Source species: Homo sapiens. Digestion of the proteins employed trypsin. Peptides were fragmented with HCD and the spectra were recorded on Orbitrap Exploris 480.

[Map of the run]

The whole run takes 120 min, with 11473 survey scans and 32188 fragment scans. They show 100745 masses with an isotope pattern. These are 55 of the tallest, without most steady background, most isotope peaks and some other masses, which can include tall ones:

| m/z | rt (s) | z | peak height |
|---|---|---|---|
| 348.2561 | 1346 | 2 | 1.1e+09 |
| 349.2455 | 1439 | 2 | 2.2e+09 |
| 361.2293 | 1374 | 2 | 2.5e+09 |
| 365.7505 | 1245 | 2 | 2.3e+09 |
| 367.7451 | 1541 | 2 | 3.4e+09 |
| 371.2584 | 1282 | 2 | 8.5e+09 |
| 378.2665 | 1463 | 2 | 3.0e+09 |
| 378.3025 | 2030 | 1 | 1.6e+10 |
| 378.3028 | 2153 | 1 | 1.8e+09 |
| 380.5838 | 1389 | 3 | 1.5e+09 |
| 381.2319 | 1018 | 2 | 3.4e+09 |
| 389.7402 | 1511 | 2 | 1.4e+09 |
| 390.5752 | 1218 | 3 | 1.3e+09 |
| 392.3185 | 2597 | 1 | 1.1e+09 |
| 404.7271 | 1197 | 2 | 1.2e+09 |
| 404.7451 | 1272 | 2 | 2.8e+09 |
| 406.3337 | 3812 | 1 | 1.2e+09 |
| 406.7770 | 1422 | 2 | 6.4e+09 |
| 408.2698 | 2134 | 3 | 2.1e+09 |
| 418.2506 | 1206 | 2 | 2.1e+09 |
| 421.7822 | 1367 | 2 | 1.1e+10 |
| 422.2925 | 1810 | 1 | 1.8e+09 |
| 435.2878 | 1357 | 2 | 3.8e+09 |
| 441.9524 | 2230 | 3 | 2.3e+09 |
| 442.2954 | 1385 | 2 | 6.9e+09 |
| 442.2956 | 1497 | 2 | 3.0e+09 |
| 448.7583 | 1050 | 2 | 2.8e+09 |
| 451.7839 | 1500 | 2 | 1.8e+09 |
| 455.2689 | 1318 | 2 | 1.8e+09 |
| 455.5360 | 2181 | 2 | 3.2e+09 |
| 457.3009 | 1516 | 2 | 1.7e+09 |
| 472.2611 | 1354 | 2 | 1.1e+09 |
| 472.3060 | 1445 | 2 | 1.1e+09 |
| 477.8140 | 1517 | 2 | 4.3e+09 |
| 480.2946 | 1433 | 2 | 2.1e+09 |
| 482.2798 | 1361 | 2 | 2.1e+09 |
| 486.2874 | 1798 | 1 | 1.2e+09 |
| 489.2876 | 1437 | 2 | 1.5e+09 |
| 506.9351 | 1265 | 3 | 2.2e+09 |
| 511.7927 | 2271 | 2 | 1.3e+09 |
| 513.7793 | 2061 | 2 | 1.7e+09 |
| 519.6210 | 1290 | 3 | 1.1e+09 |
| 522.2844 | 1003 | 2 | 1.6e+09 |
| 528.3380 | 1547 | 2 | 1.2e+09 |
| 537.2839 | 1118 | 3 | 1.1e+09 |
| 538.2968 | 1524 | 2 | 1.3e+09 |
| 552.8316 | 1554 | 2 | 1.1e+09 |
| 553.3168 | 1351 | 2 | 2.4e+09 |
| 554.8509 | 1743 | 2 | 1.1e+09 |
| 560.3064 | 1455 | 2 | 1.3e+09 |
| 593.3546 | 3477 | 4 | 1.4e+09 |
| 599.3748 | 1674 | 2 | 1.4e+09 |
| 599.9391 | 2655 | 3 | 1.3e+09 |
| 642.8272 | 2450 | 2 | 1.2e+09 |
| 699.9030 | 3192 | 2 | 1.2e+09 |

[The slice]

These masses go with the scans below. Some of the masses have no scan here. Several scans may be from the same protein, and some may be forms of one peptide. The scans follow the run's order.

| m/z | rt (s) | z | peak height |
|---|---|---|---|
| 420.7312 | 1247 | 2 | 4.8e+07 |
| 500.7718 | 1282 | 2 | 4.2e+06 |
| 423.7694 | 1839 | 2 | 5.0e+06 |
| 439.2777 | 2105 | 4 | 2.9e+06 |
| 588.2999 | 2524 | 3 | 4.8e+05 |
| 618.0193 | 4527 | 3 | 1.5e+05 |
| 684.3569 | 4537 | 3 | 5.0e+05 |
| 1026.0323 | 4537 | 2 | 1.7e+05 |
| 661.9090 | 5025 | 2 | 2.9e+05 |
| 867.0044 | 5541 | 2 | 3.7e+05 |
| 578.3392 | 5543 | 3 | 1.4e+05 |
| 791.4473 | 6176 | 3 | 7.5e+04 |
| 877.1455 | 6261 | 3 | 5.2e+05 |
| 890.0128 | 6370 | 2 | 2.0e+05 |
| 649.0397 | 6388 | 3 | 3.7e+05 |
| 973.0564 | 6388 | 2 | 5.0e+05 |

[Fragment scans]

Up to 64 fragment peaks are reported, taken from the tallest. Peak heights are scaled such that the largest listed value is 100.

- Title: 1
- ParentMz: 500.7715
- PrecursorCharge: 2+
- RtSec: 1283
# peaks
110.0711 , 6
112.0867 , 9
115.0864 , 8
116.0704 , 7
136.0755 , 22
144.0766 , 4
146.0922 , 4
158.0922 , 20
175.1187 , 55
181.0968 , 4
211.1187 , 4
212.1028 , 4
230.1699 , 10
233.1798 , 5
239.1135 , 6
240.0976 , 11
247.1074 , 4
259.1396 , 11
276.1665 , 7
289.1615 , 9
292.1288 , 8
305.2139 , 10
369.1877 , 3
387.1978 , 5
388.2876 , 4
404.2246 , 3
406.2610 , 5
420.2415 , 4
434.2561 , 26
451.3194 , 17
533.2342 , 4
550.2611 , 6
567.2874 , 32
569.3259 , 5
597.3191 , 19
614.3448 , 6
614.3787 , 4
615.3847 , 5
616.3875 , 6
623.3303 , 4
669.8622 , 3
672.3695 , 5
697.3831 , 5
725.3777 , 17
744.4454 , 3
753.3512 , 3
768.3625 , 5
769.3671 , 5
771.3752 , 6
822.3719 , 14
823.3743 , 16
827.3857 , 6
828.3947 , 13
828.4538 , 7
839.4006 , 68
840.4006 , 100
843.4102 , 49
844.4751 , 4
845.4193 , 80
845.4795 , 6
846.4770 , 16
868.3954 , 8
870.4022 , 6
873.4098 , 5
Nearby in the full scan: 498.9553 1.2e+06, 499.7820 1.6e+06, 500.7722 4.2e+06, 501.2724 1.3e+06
Interpretation: no reliable match

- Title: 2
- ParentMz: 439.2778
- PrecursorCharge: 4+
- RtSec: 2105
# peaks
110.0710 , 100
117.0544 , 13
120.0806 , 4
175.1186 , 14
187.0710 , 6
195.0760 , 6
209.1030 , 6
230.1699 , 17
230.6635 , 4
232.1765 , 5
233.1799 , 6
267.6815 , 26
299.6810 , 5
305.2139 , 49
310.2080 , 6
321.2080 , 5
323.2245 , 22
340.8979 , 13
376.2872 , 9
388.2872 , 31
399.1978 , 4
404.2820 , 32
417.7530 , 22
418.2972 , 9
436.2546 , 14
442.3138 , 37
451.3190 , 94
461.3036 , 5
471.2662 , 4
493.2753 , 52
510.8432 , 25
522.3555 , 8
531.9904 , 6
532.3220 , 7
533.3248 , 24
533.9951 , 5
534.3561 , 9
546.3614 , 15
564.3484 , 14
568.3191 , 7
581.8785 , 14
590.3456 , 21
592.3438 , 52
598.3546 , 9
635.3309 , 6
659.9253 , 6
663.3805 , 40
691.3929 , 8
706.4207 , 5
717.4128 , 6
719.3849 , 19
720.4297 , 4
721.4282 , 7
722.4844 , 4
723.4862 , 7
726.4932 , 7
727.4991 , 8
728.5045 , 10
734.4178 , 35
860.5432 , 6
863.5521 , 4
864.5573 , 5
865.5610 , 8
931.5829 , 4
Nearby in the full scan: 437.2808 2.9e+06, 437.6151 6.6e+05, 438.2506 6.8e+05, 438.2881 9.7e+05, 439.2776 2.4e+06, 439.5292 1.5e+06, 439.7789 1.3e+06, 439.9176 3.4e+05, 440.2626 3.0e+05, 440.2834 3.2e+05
Interpretation: [TMTpro]-MGVAAHK[TMTpro]K[TMTpro] [0.99]
Source protein: Protein S100-A8 (S100A8, P05109)
Labelled peaks:
110.0710,immonium H
209.1030,int. AH
305.2139,intact tag
340.8979,y(3)(3+)
436.2546,b(1)
442.3138,y(2)(2+)
451.3190,y(1)
493.2753,b(2)
510.8432,y(3)(2+)
546.3614,y(4)(2+)
564.3484,a(3)
581.8785,y(5)(2+)
592.3438,b(3)
659.9253,y(7)(2+)
663.3805,b(4)
706.4207,a(5)
734.4178,b(5)

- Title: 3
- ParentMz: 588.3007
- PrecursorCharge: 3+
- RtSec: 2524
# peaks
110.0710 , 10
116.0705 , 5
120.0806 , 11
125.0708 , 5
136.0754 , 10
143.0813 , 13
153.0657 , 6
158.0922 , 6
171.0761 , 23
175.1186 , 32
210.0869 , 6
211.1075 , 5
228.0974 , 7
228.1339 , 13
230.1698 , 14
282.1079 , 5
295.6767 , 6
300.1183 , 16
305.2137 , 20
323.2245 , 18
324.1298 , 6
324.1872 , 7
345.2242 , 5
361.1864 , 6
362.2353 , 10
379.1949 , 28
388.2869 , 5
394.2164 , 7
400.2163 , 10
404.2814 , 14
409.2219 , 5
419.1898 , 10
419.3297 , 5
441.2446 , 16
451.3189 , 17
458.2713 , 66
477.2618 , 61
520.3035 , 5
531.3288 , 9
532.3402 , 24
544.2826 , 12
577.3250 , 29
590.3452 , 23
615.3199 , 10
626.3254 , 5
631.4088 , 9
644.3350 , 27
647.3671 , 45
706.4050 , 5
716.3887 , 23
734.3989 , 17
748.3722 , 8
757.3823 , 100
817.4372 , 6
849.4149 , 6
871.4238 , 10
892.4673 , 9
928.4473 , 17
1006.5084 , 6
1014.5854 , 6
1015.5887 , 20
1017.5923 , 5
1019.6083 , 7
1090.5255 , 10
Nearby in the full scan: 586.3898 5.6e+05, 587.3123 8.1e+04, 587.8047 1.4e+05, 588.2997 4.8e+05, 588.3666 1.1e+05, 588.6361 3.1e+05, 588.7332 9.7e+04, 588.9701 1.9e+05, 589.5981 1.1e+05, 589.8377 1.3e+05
Interpretation: [TMTpro]-GDLGSTGNP[Oxidation]GEP[Oxidation]GLR [0.90]
Source protein: Collagen alpha-3(IV) chain (COL4A3, Q01955)
Labelled peaks:
143.0813,int. P[Oxidation]G-CO
158.0922,y(1)-NH3
171.0761,int. P[Oxidation]G
175.1186,y(1)
228.0974,int. NP[Oxidation]
282.1079,int. P[Oxidation]GE-H2O
300.1183,int. P[Oxidation]GE
305.2137,intact tag
345.2242,y(3)
362.2353,b(1)
379.1949,y(7)(2+)
441.2446,y(4)-NH3
458.2713,y(4)
477.2618,b(2)
590.3452,b(3)
626.3254,y(6)-H2O
644.3350,y(6)
647.3671,b(4)
706.4050,a(5)
716.3887,b(5)-H2O
734.3989,b(5)
757.3823,y(7)
817.4372,b(6)-H2O
871.4238,y(8)
892.4673,b(7)
928.4473,y(9)
1006.5084,b(8)

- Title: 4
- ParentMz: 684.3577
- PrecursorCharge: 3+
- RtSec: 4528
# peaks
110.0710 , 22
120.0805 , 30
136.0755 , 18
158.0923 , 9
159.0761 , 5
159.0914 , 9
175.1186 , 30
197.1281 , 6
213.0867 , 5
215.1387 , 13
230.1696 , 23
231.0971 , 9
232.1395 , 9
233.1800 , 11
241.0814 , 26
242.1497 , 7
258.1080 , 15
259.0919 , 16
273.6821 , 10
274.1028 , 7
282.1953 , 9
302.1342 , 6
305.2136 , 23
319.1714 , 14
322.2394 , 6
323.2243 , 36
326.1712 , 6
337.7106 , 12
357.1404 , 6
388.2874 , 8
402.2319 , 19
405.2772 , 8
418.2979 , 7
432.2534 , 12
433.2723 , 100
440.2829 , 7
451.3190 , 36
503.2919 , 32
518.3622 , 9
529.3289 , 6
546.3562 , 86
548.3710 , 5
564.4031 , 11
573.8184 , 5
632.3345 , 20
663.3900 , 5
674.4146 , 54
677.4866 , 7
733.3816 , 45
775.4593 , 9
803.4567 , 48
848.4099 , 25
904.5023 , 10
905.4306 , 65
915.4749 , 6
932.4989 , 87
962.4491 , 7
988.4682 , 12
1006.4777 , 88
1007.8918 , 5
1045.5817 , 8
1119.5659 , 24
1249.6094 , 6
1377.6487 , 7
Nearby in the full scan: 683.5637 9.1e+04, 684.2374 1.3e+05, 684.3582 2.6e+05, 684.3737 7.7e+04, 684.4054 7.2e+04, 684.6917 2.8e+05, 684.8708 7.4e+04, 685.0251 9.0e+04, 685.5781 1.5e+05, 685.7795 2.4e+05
Interpretation: [TMTpro]-QIQEEITGN[Deamidated]TEALSGR [0.99]
Source protein: Alpha-parvin (PARVA, Q9NVD7)
Labelled peaks:
158.0923,y(1)-NH3
159.0761,int. TG
175.1186,y(1)
197.1281,int. IT-H2O
213.0867,int. TE-H2O
215.1387,int. IT
231.0971,int. TE
232.1395,y(2)
241.0814,int. EE-H2O
242.1497,int. IQ
258.1080,int. QE
259.0919,int. EE
274.1028,int. TGN[Deamidated]
302.1342,int. TEA
305.2136,intact tag
319.1714,y(3)
405.2772,a(1)
432.2534,y(4)
433.2723,b(1)
503.2919,y(5)
518.3622,a(2)
529.3289,b(2)-NH3
546.3562,b(2)
632.3345,y(6)
674.4146,b(3)
733.3816,y(7)
775.4593,a(4)
803.4567,b(4)
848.4099,y(8)
904.5023,a(5)
905.4306,y(9)
915.4749,b(5)-NH3
932.4989,b(5)
988.4682,y(10)-H2O
1006.4777,y(10)
1045.5817,b(6)
1119.5659,y(11)
1377.6487,y(13)

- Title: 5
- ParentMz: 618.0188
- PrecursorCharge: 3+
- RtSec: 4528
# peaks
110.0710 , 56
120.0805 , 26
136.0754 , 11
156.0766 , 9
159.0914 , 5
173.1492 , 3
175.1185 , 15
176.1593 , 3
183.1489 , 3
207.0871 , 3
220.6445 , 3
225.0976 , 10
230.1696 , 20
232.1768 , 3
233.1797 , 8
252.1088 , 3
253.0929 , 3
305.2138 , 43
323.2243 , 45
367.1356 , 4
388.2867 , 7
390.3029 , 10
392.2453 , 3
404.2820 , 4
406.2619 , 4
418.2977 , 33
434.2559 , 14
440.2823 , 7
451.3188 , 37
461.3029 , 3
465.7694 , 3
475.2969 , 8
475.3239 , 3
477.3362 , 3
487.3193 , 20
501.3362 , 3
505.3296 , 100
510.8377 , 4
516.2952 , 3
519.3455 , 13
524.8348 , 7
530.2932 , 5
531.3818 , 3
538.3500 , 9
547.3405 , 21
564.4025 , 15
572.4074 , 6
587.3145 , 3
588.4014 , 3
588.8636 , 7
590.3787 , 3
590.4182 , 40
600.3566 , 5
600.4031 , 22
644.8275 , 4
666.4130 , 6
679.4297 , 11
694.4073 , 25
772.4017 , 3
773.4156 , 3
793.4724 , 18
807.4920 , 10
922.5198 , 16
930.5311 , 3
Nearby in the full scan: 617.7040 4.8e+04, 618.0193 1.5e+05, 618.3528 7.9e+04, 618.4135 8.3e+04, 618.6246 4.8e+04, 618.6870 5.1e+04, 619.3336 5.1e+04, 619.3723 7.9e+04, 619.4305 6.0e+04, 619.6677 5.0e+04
Interpretation: [TMTpro]-ELFLDHNDLK[TMTpro] [0.99]
Source protein: Extracellular matrix protein 2 (ECM2, O94769)
Labelled peaks:
110.0710,immonium H
120.0805,immonium F
305.2138,intact tag
367.1356,int. DHN
406.2619,a(1)
434.2559,b(1)
451.3188,y(1)
465.7694,y(5)(2+)
519.3455,a(2)
530.2932,b(6)(2+)
547.3405,b(2)
564.4025,y(2)
587.3145,b(7)(2+)
644.8275,b(8)(2+)
666.4130,a(3)
679.4297,y(3)
694.4073,b(3)
793.4724,y(4)
807.4920,b(4)
922.5198,b(5)
930.5311,y(5)

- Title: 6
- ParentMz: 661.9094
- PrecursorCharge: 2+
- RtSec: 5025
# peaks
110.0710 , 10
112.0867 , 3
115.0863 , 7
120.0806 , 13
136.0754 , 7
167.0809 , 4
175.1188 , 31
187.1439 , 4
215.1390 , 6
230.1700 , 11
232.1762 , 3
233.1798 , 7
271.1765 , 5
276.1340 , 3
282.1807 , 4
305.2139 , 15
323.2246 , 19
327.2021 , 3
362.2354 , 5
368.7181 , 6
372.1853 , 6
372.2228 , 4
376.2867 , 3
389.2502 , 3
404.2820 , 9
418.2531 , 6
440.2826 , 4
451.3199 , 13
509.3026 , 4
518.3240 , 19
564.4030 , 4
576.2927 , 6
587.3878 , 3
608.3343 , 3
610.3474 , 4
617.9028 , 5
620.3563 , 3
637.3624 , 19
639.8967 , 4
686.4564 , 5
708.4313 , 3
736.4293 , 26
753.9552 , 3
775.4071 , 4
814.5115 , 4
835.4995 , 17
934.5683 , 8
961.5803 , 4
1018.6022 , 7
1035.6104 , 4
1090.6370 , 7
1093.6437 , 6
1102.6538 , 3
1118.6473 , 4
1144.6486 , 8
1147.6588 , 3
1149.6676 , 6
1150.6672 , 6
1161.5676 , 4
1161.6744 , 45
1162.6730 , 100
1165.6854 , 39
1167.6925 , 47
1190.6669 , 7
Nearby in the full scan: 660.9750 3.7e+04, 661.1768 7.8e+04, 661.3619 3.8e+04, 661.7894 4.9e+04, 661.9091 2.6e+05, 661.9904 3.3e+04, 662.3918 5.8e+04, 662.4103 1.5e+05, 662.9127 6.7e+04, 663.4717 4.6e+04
Interpretation: [TMTpro]-GFQVVVTLR [0.99]
Source protein: Complement C1s subcomponent (C1S, P09871)
Labelled peaks:
112.0867,immonium R-NH3
120.0806,immonium F
175.1188,y(1)
271.1765,y(2)-NH3
305.2139,intact tag
327.2021,int. QVV
362.2354,b(1)
372.2228,y(3)-NH3
389.2502,y(3)
509.3026,b(2)
587.3878,y(5)
637.3624,b(3)
686.4564,y(6)
708.4313,a(4)
736.4293,b(4)
814.5115,y(7)
835.4995,b(5)
934.5683,b(6)
961.5803,y(8)
1035.6104,b(7)

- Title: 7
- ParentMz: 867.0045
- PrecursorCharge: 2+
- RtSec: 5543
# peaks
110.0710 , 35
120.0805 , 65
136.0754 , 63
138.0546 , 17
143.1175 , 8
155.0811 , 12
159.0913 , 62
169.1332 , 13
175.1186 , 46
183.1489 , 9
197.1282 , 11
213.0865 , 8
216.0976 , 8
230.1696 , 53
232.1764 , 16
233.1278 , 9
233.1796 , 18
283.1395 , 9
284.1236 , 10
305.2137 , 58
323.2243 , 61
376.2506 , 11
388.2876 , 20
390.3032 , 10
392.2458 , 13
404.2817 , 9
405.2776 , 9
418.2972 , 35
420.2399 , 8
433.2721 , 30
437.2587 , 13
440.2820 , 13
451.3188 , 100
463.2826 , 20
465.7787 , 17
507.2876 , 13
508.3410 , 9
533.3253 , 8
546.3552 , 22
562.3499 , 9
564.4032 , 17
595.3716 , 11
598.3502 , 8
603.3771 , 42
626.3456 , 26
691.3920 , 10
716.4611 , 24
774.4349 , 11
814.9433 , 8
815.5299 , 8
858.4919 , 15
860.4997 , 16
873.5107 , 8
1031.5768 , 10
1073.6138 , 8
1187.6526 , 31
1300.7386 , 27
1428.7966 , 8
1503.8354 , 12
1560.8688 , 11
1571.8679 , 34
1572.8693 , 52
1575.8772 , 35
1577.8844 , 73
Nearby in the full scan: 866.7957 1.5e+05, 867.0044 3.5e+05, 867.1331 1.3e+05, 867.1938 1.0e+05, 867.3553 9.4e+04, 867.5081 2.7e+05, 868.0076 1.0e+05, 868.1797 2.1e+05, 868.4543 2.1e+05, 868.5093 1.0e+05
Interpretation: [TMTpro]-QINNVSAMLVLAR [0.99]
Source protein: EGF-containing fibulin-like extracellular matrix protein 2 (EFEMP2, O95967)
Labelled peaks:
175.1186,y(1)
305.2137,intact tag
405.2776,a(1)
433.2721,b(1)
546.3552,b(2)
774.4349,b(4)
858.4919,prec-NH3(2+)
860.4997,y(8)
873.5107,b(5)
1031.5768,b(7)
1073.6138,y(10)
1187.6526,y(11)
1300.7386,y(12)

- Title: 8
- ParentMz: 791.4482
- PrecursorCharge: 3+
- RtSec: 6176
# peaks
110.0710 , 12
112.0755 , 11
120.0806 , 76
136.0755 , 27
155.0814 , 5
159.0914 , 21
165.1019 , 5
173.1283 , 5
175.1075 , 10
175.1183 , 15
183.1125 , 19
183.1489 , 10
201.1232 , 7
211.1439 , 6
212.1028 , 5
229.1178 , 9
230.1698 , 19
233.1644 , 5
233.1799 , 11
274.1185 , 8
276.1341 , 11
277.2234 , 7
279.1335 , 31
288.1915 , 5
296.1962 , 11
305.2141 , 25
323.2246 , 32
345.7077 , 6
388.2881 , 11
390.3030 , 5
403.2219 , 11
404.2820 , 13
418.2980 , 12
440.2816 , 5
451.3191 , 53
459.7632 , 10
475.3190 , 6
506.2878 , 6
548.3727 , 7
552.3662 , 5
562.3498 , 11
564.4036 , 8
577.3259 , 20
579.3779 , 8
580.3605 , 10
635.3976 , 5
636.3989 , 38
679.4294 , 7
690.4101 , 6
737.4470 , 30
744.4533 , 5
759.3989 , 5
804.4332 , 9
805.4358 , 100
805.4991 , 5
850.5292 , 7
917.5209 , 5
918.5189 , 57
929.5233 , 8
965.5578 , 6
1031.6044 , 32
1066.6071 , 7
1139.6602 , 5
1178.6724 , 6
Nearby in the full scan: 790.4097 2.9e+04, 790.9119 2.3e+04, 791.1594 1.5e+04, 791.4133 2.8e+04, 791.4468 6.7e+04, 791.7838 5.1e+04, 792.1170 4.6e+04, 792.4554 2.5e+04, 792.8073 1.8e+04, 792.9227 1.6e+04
Interpretation: [TMTpro]-SNALDIIFQTDLTGQK[TMTpro] [0.99]
Source protein: Complement C1s subcomponent (C1S, P09871)
Labelled peaks:
120.0806,immonium F
201.1232,int. LD-CO
229.1178,int. LD
276.1341,int. FQ
305.2141,intact tag
451.3191,y(1)
506.2878,b(2)
562.3498,y(2)-NH3
577.3259,b(3)
579.3779,y(2)
636.3989,y(3)
690.4101,b(4)
737.4470,y(4)
805.4358,b(5)
850.5292,y(5)
918.5189,b(6)
965.5578,y(6)
1031.6044,b(7)
1066.6071,y(7)
1178.6724,b(8)

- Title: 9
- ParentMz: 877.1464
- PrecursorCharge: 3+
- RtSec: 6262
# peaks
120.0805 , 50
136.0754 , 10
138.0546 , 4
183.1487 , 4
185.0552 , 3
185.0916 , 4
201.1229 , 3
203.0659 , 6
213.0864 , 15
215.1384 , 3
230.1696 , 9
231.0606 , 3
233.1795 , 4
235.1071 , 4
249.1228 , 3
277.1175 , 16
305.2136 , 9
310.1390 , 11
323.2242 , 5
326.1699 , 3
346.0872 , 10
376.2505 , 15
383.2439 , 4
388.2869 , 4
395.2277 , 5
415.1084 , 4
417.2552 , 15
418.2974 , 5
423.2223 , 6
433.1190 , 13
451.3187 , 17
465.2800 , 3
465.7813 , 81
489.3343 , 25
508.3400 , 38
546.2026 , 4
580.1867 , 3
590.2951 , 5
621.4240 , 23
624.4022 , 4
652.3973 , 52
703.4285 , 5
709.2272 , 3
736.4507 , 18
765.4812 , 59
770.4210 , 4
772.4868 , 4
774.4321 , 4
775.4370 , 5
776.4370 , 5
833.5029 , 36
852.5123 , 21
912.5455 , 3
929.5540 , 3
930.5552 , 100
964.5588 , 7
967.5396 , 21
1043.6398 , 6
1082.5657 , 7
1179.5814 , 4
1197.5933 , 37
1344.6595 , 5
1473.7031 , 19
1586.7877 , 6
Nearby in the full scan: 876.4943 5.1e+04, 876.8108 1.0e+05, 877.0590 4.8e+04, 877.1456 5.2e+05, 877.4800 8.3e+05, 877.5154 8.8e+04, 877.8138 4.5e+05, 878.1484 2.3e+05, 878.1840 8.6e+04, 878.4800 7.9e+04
Interpretation: [TMTpro]-ALYLSDN[Deamidated]DFEILPPDIGK[TMTpro] [0.99]
Source protein: Ras suppressor protein 1 (RSU1, Q15404)
Labelled peaks:
120.0805,immonium F
136.0754,immonium Y
185.0552,int. SD-H2O
185.0916,int. PD-CO
201.1229,int. LS
203.0659,int. SD
213.0864,int. PD
231.0606,int. DN[Deamidated]
249.1228,int. FE-CO
277.1175,int. FE
305.2136,intact tag
310.1390,int. PPD
326.1699,int. PDI
346.0872,int. DN[Deamidated]D
376.2505,b(1)
417.2552,y(5)(2+)
423.2223,int. LPPD
433.1190,int. SDN[Deamidated]D
451.3187,y(1)
465.7813,y(6)(2+)
489.3343,b(2)
508.3400,y(2)
621.4240,y(3)
624.4022,a(3)
652.3973,b(3)
736.4507,y(4)
765.4812,b(4)
774.4321,y(11)(2+)
833.5029,y(5)
852.5123,b(5)
912.5455,y(6)-H2O
930.5552,y(6)
967.5396,b(6)
1043.6398,y(7)
1082.5657,b(7)
1179.5814,b(8)-H2O
1197.5933,b(8)
1344.6595,b(9)
1473.7031,b(10)
1586.7877,b(11)

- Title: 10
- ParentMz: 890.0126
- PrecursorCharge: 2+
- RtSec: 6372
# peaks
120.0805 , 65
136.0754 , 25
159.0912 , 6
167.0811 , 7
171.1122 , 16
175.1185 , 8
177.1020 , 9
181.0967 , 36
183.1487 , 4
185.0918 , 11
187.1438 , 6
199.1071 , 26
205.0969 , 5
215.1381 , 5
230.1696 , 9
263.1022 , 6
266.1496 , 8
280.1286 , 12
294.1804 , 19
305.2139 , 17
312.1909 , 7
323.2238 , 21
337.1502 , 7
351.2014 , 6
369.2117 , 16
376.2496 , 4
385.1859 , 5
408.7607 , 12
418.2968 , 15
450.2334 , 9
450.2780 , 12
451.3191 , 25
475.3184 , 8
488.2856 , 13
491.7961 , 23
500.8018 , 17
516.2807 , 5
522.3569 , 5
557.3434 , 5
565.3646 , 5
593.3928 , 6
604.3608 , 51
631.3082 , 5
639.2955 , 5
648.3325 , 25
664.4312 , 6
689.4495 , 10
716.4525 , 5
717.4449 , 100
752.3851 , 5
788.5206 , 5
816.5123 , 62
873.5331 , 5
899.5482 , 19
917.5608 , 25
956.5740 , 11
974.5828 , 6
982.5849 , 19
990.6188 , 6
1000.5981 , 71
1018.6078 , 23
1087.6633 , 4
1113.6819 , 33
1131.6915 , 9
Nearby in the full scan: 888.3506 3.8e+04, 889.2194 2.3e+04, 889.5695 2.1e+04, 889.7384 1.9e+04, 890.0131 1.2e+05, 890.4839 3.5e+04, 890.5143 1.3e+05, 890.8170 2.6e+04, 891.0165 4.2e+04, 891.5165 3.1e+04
Interpretation: [TMTpro]-LGEIVTTIPTIGFN [0.99]
Source protein: ADP-ribosylation factor 1 (ARF1, P84077) (or a close relative)
Labelled peaks:
120.0805,immonium F
171.1122,int. IG
177.1020,int. GF-CO
181.0967,int. PT-H2O
187.1438,int. TI-CO
199.1071,int. PT
205.0969,int. GF
215.1381,int. TI
263.1022,y(2)-NH3
280.1286,y(2)
294.1804,int. TIP-H2O
305.2139,intact tag
312.1909,int. TIP
337.1502,y(3)
369.2117,int. PTIG
418.2968,b(1)
450.2334,y(4)
475.3184,b(2)
516.2807,int. PTIGF
604.3608,b(3)
631.3082,y(6)-NH3
648.3325,y(6)
689.4495,a(4)
717.4449,b(4)
788.5206,a(5)
816.5123,b(5)
899.5482,b(6)-H2O
917.5608,b(6)
990.6188,a(7)
1000.5981,b(7)-H2O
1018.6078,b(7)
1113.6819,b(8)-H2O
1131.6915,b(8)

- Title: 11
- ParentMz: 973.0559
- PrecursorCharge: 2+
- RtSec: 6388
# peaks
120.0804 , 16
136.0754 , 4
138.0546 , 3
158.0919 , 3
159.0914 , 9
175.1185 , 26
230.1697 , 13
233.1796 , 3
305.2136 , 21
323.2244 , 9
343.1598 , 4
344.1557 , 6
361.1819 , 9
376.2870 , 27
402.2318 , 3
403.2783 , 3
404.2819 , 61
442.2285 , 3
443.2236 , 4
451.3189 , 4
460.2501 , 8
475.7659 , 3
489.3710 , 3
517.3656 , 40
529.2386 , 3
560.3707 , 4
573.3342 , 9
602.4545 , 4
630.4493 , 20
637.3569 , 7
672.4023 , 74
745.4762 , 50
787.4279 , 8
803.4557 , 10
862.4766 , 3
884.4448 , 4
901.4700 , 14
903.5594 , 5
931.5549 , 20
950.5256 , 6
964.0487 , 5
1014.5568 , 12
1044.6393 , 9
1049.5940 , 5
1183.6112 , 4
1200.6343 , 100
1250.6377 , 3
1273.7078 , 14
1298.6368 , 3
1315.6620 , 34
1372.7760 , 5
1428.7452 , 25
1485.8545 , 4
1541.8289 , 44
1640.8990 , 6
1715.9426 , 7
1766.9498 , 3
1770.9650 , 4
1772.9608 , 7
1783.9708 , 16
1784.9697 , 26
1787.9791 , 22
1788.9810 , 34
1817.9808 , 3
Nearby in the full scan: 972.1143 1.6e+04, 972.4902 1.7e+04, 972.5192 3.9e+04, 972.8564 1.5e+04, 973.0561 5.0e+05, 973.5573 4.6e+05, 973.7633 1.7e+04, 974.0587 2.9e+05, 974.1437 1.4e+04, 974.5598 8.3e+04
Interpretation: [TMTpro]-VLIDWINDVLVGER [0.99]
Source protein: Alpha-parvin (PARVA, Q9NVD7)
Labelled peaks:
158.0919,y(1)-NH3
159.0914,immonium W
175.1185,y(1)
305.2136,intact tag
343.1598,int. IND
344.1557,y(3)-NH3
361.1819,y(3)
376.2870,a(1)
404.2819,b(1)
442.2285,int. INDV
443.2236,y(4)-NH3
460.2501,y(4)
489.3710,a(2)
517.3656,b(2)
529.2386,int. DWIN
573.3342,y(5)
602.4545,a(3)
630.4493,b(3)
672.4023,y(6)
745.4762,b(4)
787.4279,y(7)
884.4448,y(8)-NH3
901.4700,y(8)
903.5594,a(5)
931.5549,b(5)
964.0487,prec-H2O(2+)
1014.5568,y(9)
1044.6393,b(6)
1183.6112,y(10)-NH3
1200.6343,y(10)
1273.7078,b(8)
1298.6368,y(11)-NH3
1315.6620,y(11)
1372.7760,b(9)
1428.7452,y(12)
1485.8545,b(10)
1541.8289,y(13)

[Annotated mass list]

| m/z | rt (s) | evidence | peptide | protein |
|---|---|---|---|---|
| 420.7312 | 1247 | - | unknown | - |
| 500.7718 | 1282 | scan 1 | unknown | - |
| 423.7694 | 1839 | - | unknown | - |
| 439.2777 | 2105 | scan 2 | [TMTpro]-MGVAAHK[TMTpro]K[TMTpro] | S100A8 |
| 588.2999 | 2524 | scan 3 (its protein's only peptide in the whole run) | [TMTpro]-GDLGSTGNP[Oxidation]GEP[Oxidation]GLR | COL4A3 (rests on one peptide) |
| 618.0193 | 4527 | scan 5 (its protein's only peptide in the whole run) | [TMTpro]-ELFLDHNDLK[TMTpro] | ECM2 (rests on one peptide) |
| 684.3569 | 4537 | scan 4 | [TMTpro]-QIQEEITGN[Deamidated]TEALSGR | PARVA |
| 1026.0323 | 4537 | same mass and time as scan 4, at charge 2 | [TMTpro]-QIQEEITGN[Deamidated]TEALSGR | PARVA |
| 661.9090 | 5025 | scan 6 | [TMTpro]-GFQVVVTLR | C1S |
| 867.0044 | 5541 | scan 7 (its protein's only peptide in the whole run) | [TMTpro]-QINNVSAMLVLAR | EFEMP2 (rests on one peptide) |
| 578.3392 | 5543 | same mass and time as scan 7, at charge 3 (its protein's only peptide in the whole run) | [TMTpro]-QINNVSAMLVLAR | EFEMP2 (rests on one peptide) |
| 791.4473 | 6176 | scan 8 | [TMTpro]-SNALDIIFQTDLTGQK[TMTpro] | C1S |
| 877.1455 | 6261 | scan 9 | [TMTpro]-ALYLSDN[Deamidated]DFEILPPDIGK[TMTpro] | RSU1 |
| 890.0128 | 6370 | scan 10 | [TMTpro]-LGEIVTTIPTIGFN | ARF1 (or a close relative) |
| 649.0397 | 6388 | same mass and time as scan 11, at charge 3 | [TMTpro]-VLIDWINDVLVGER | PARVA |
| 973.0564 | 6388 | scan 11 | [TMTpro]-VLIDWINDVLVGER | PARVA |

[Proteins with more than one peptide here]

- Scans 4 and 11: 2 peptides of Alpha-parvin (PARVA, Q9NVD7). These scans cover residues 100-113 and 229-244 of its 372 residues.
- Scans 6 and 8: 2 peptides of Complement C1s subcomponent (C1S, P09871). These scans cover residues 211-219 and 265-280 of its 688 residues.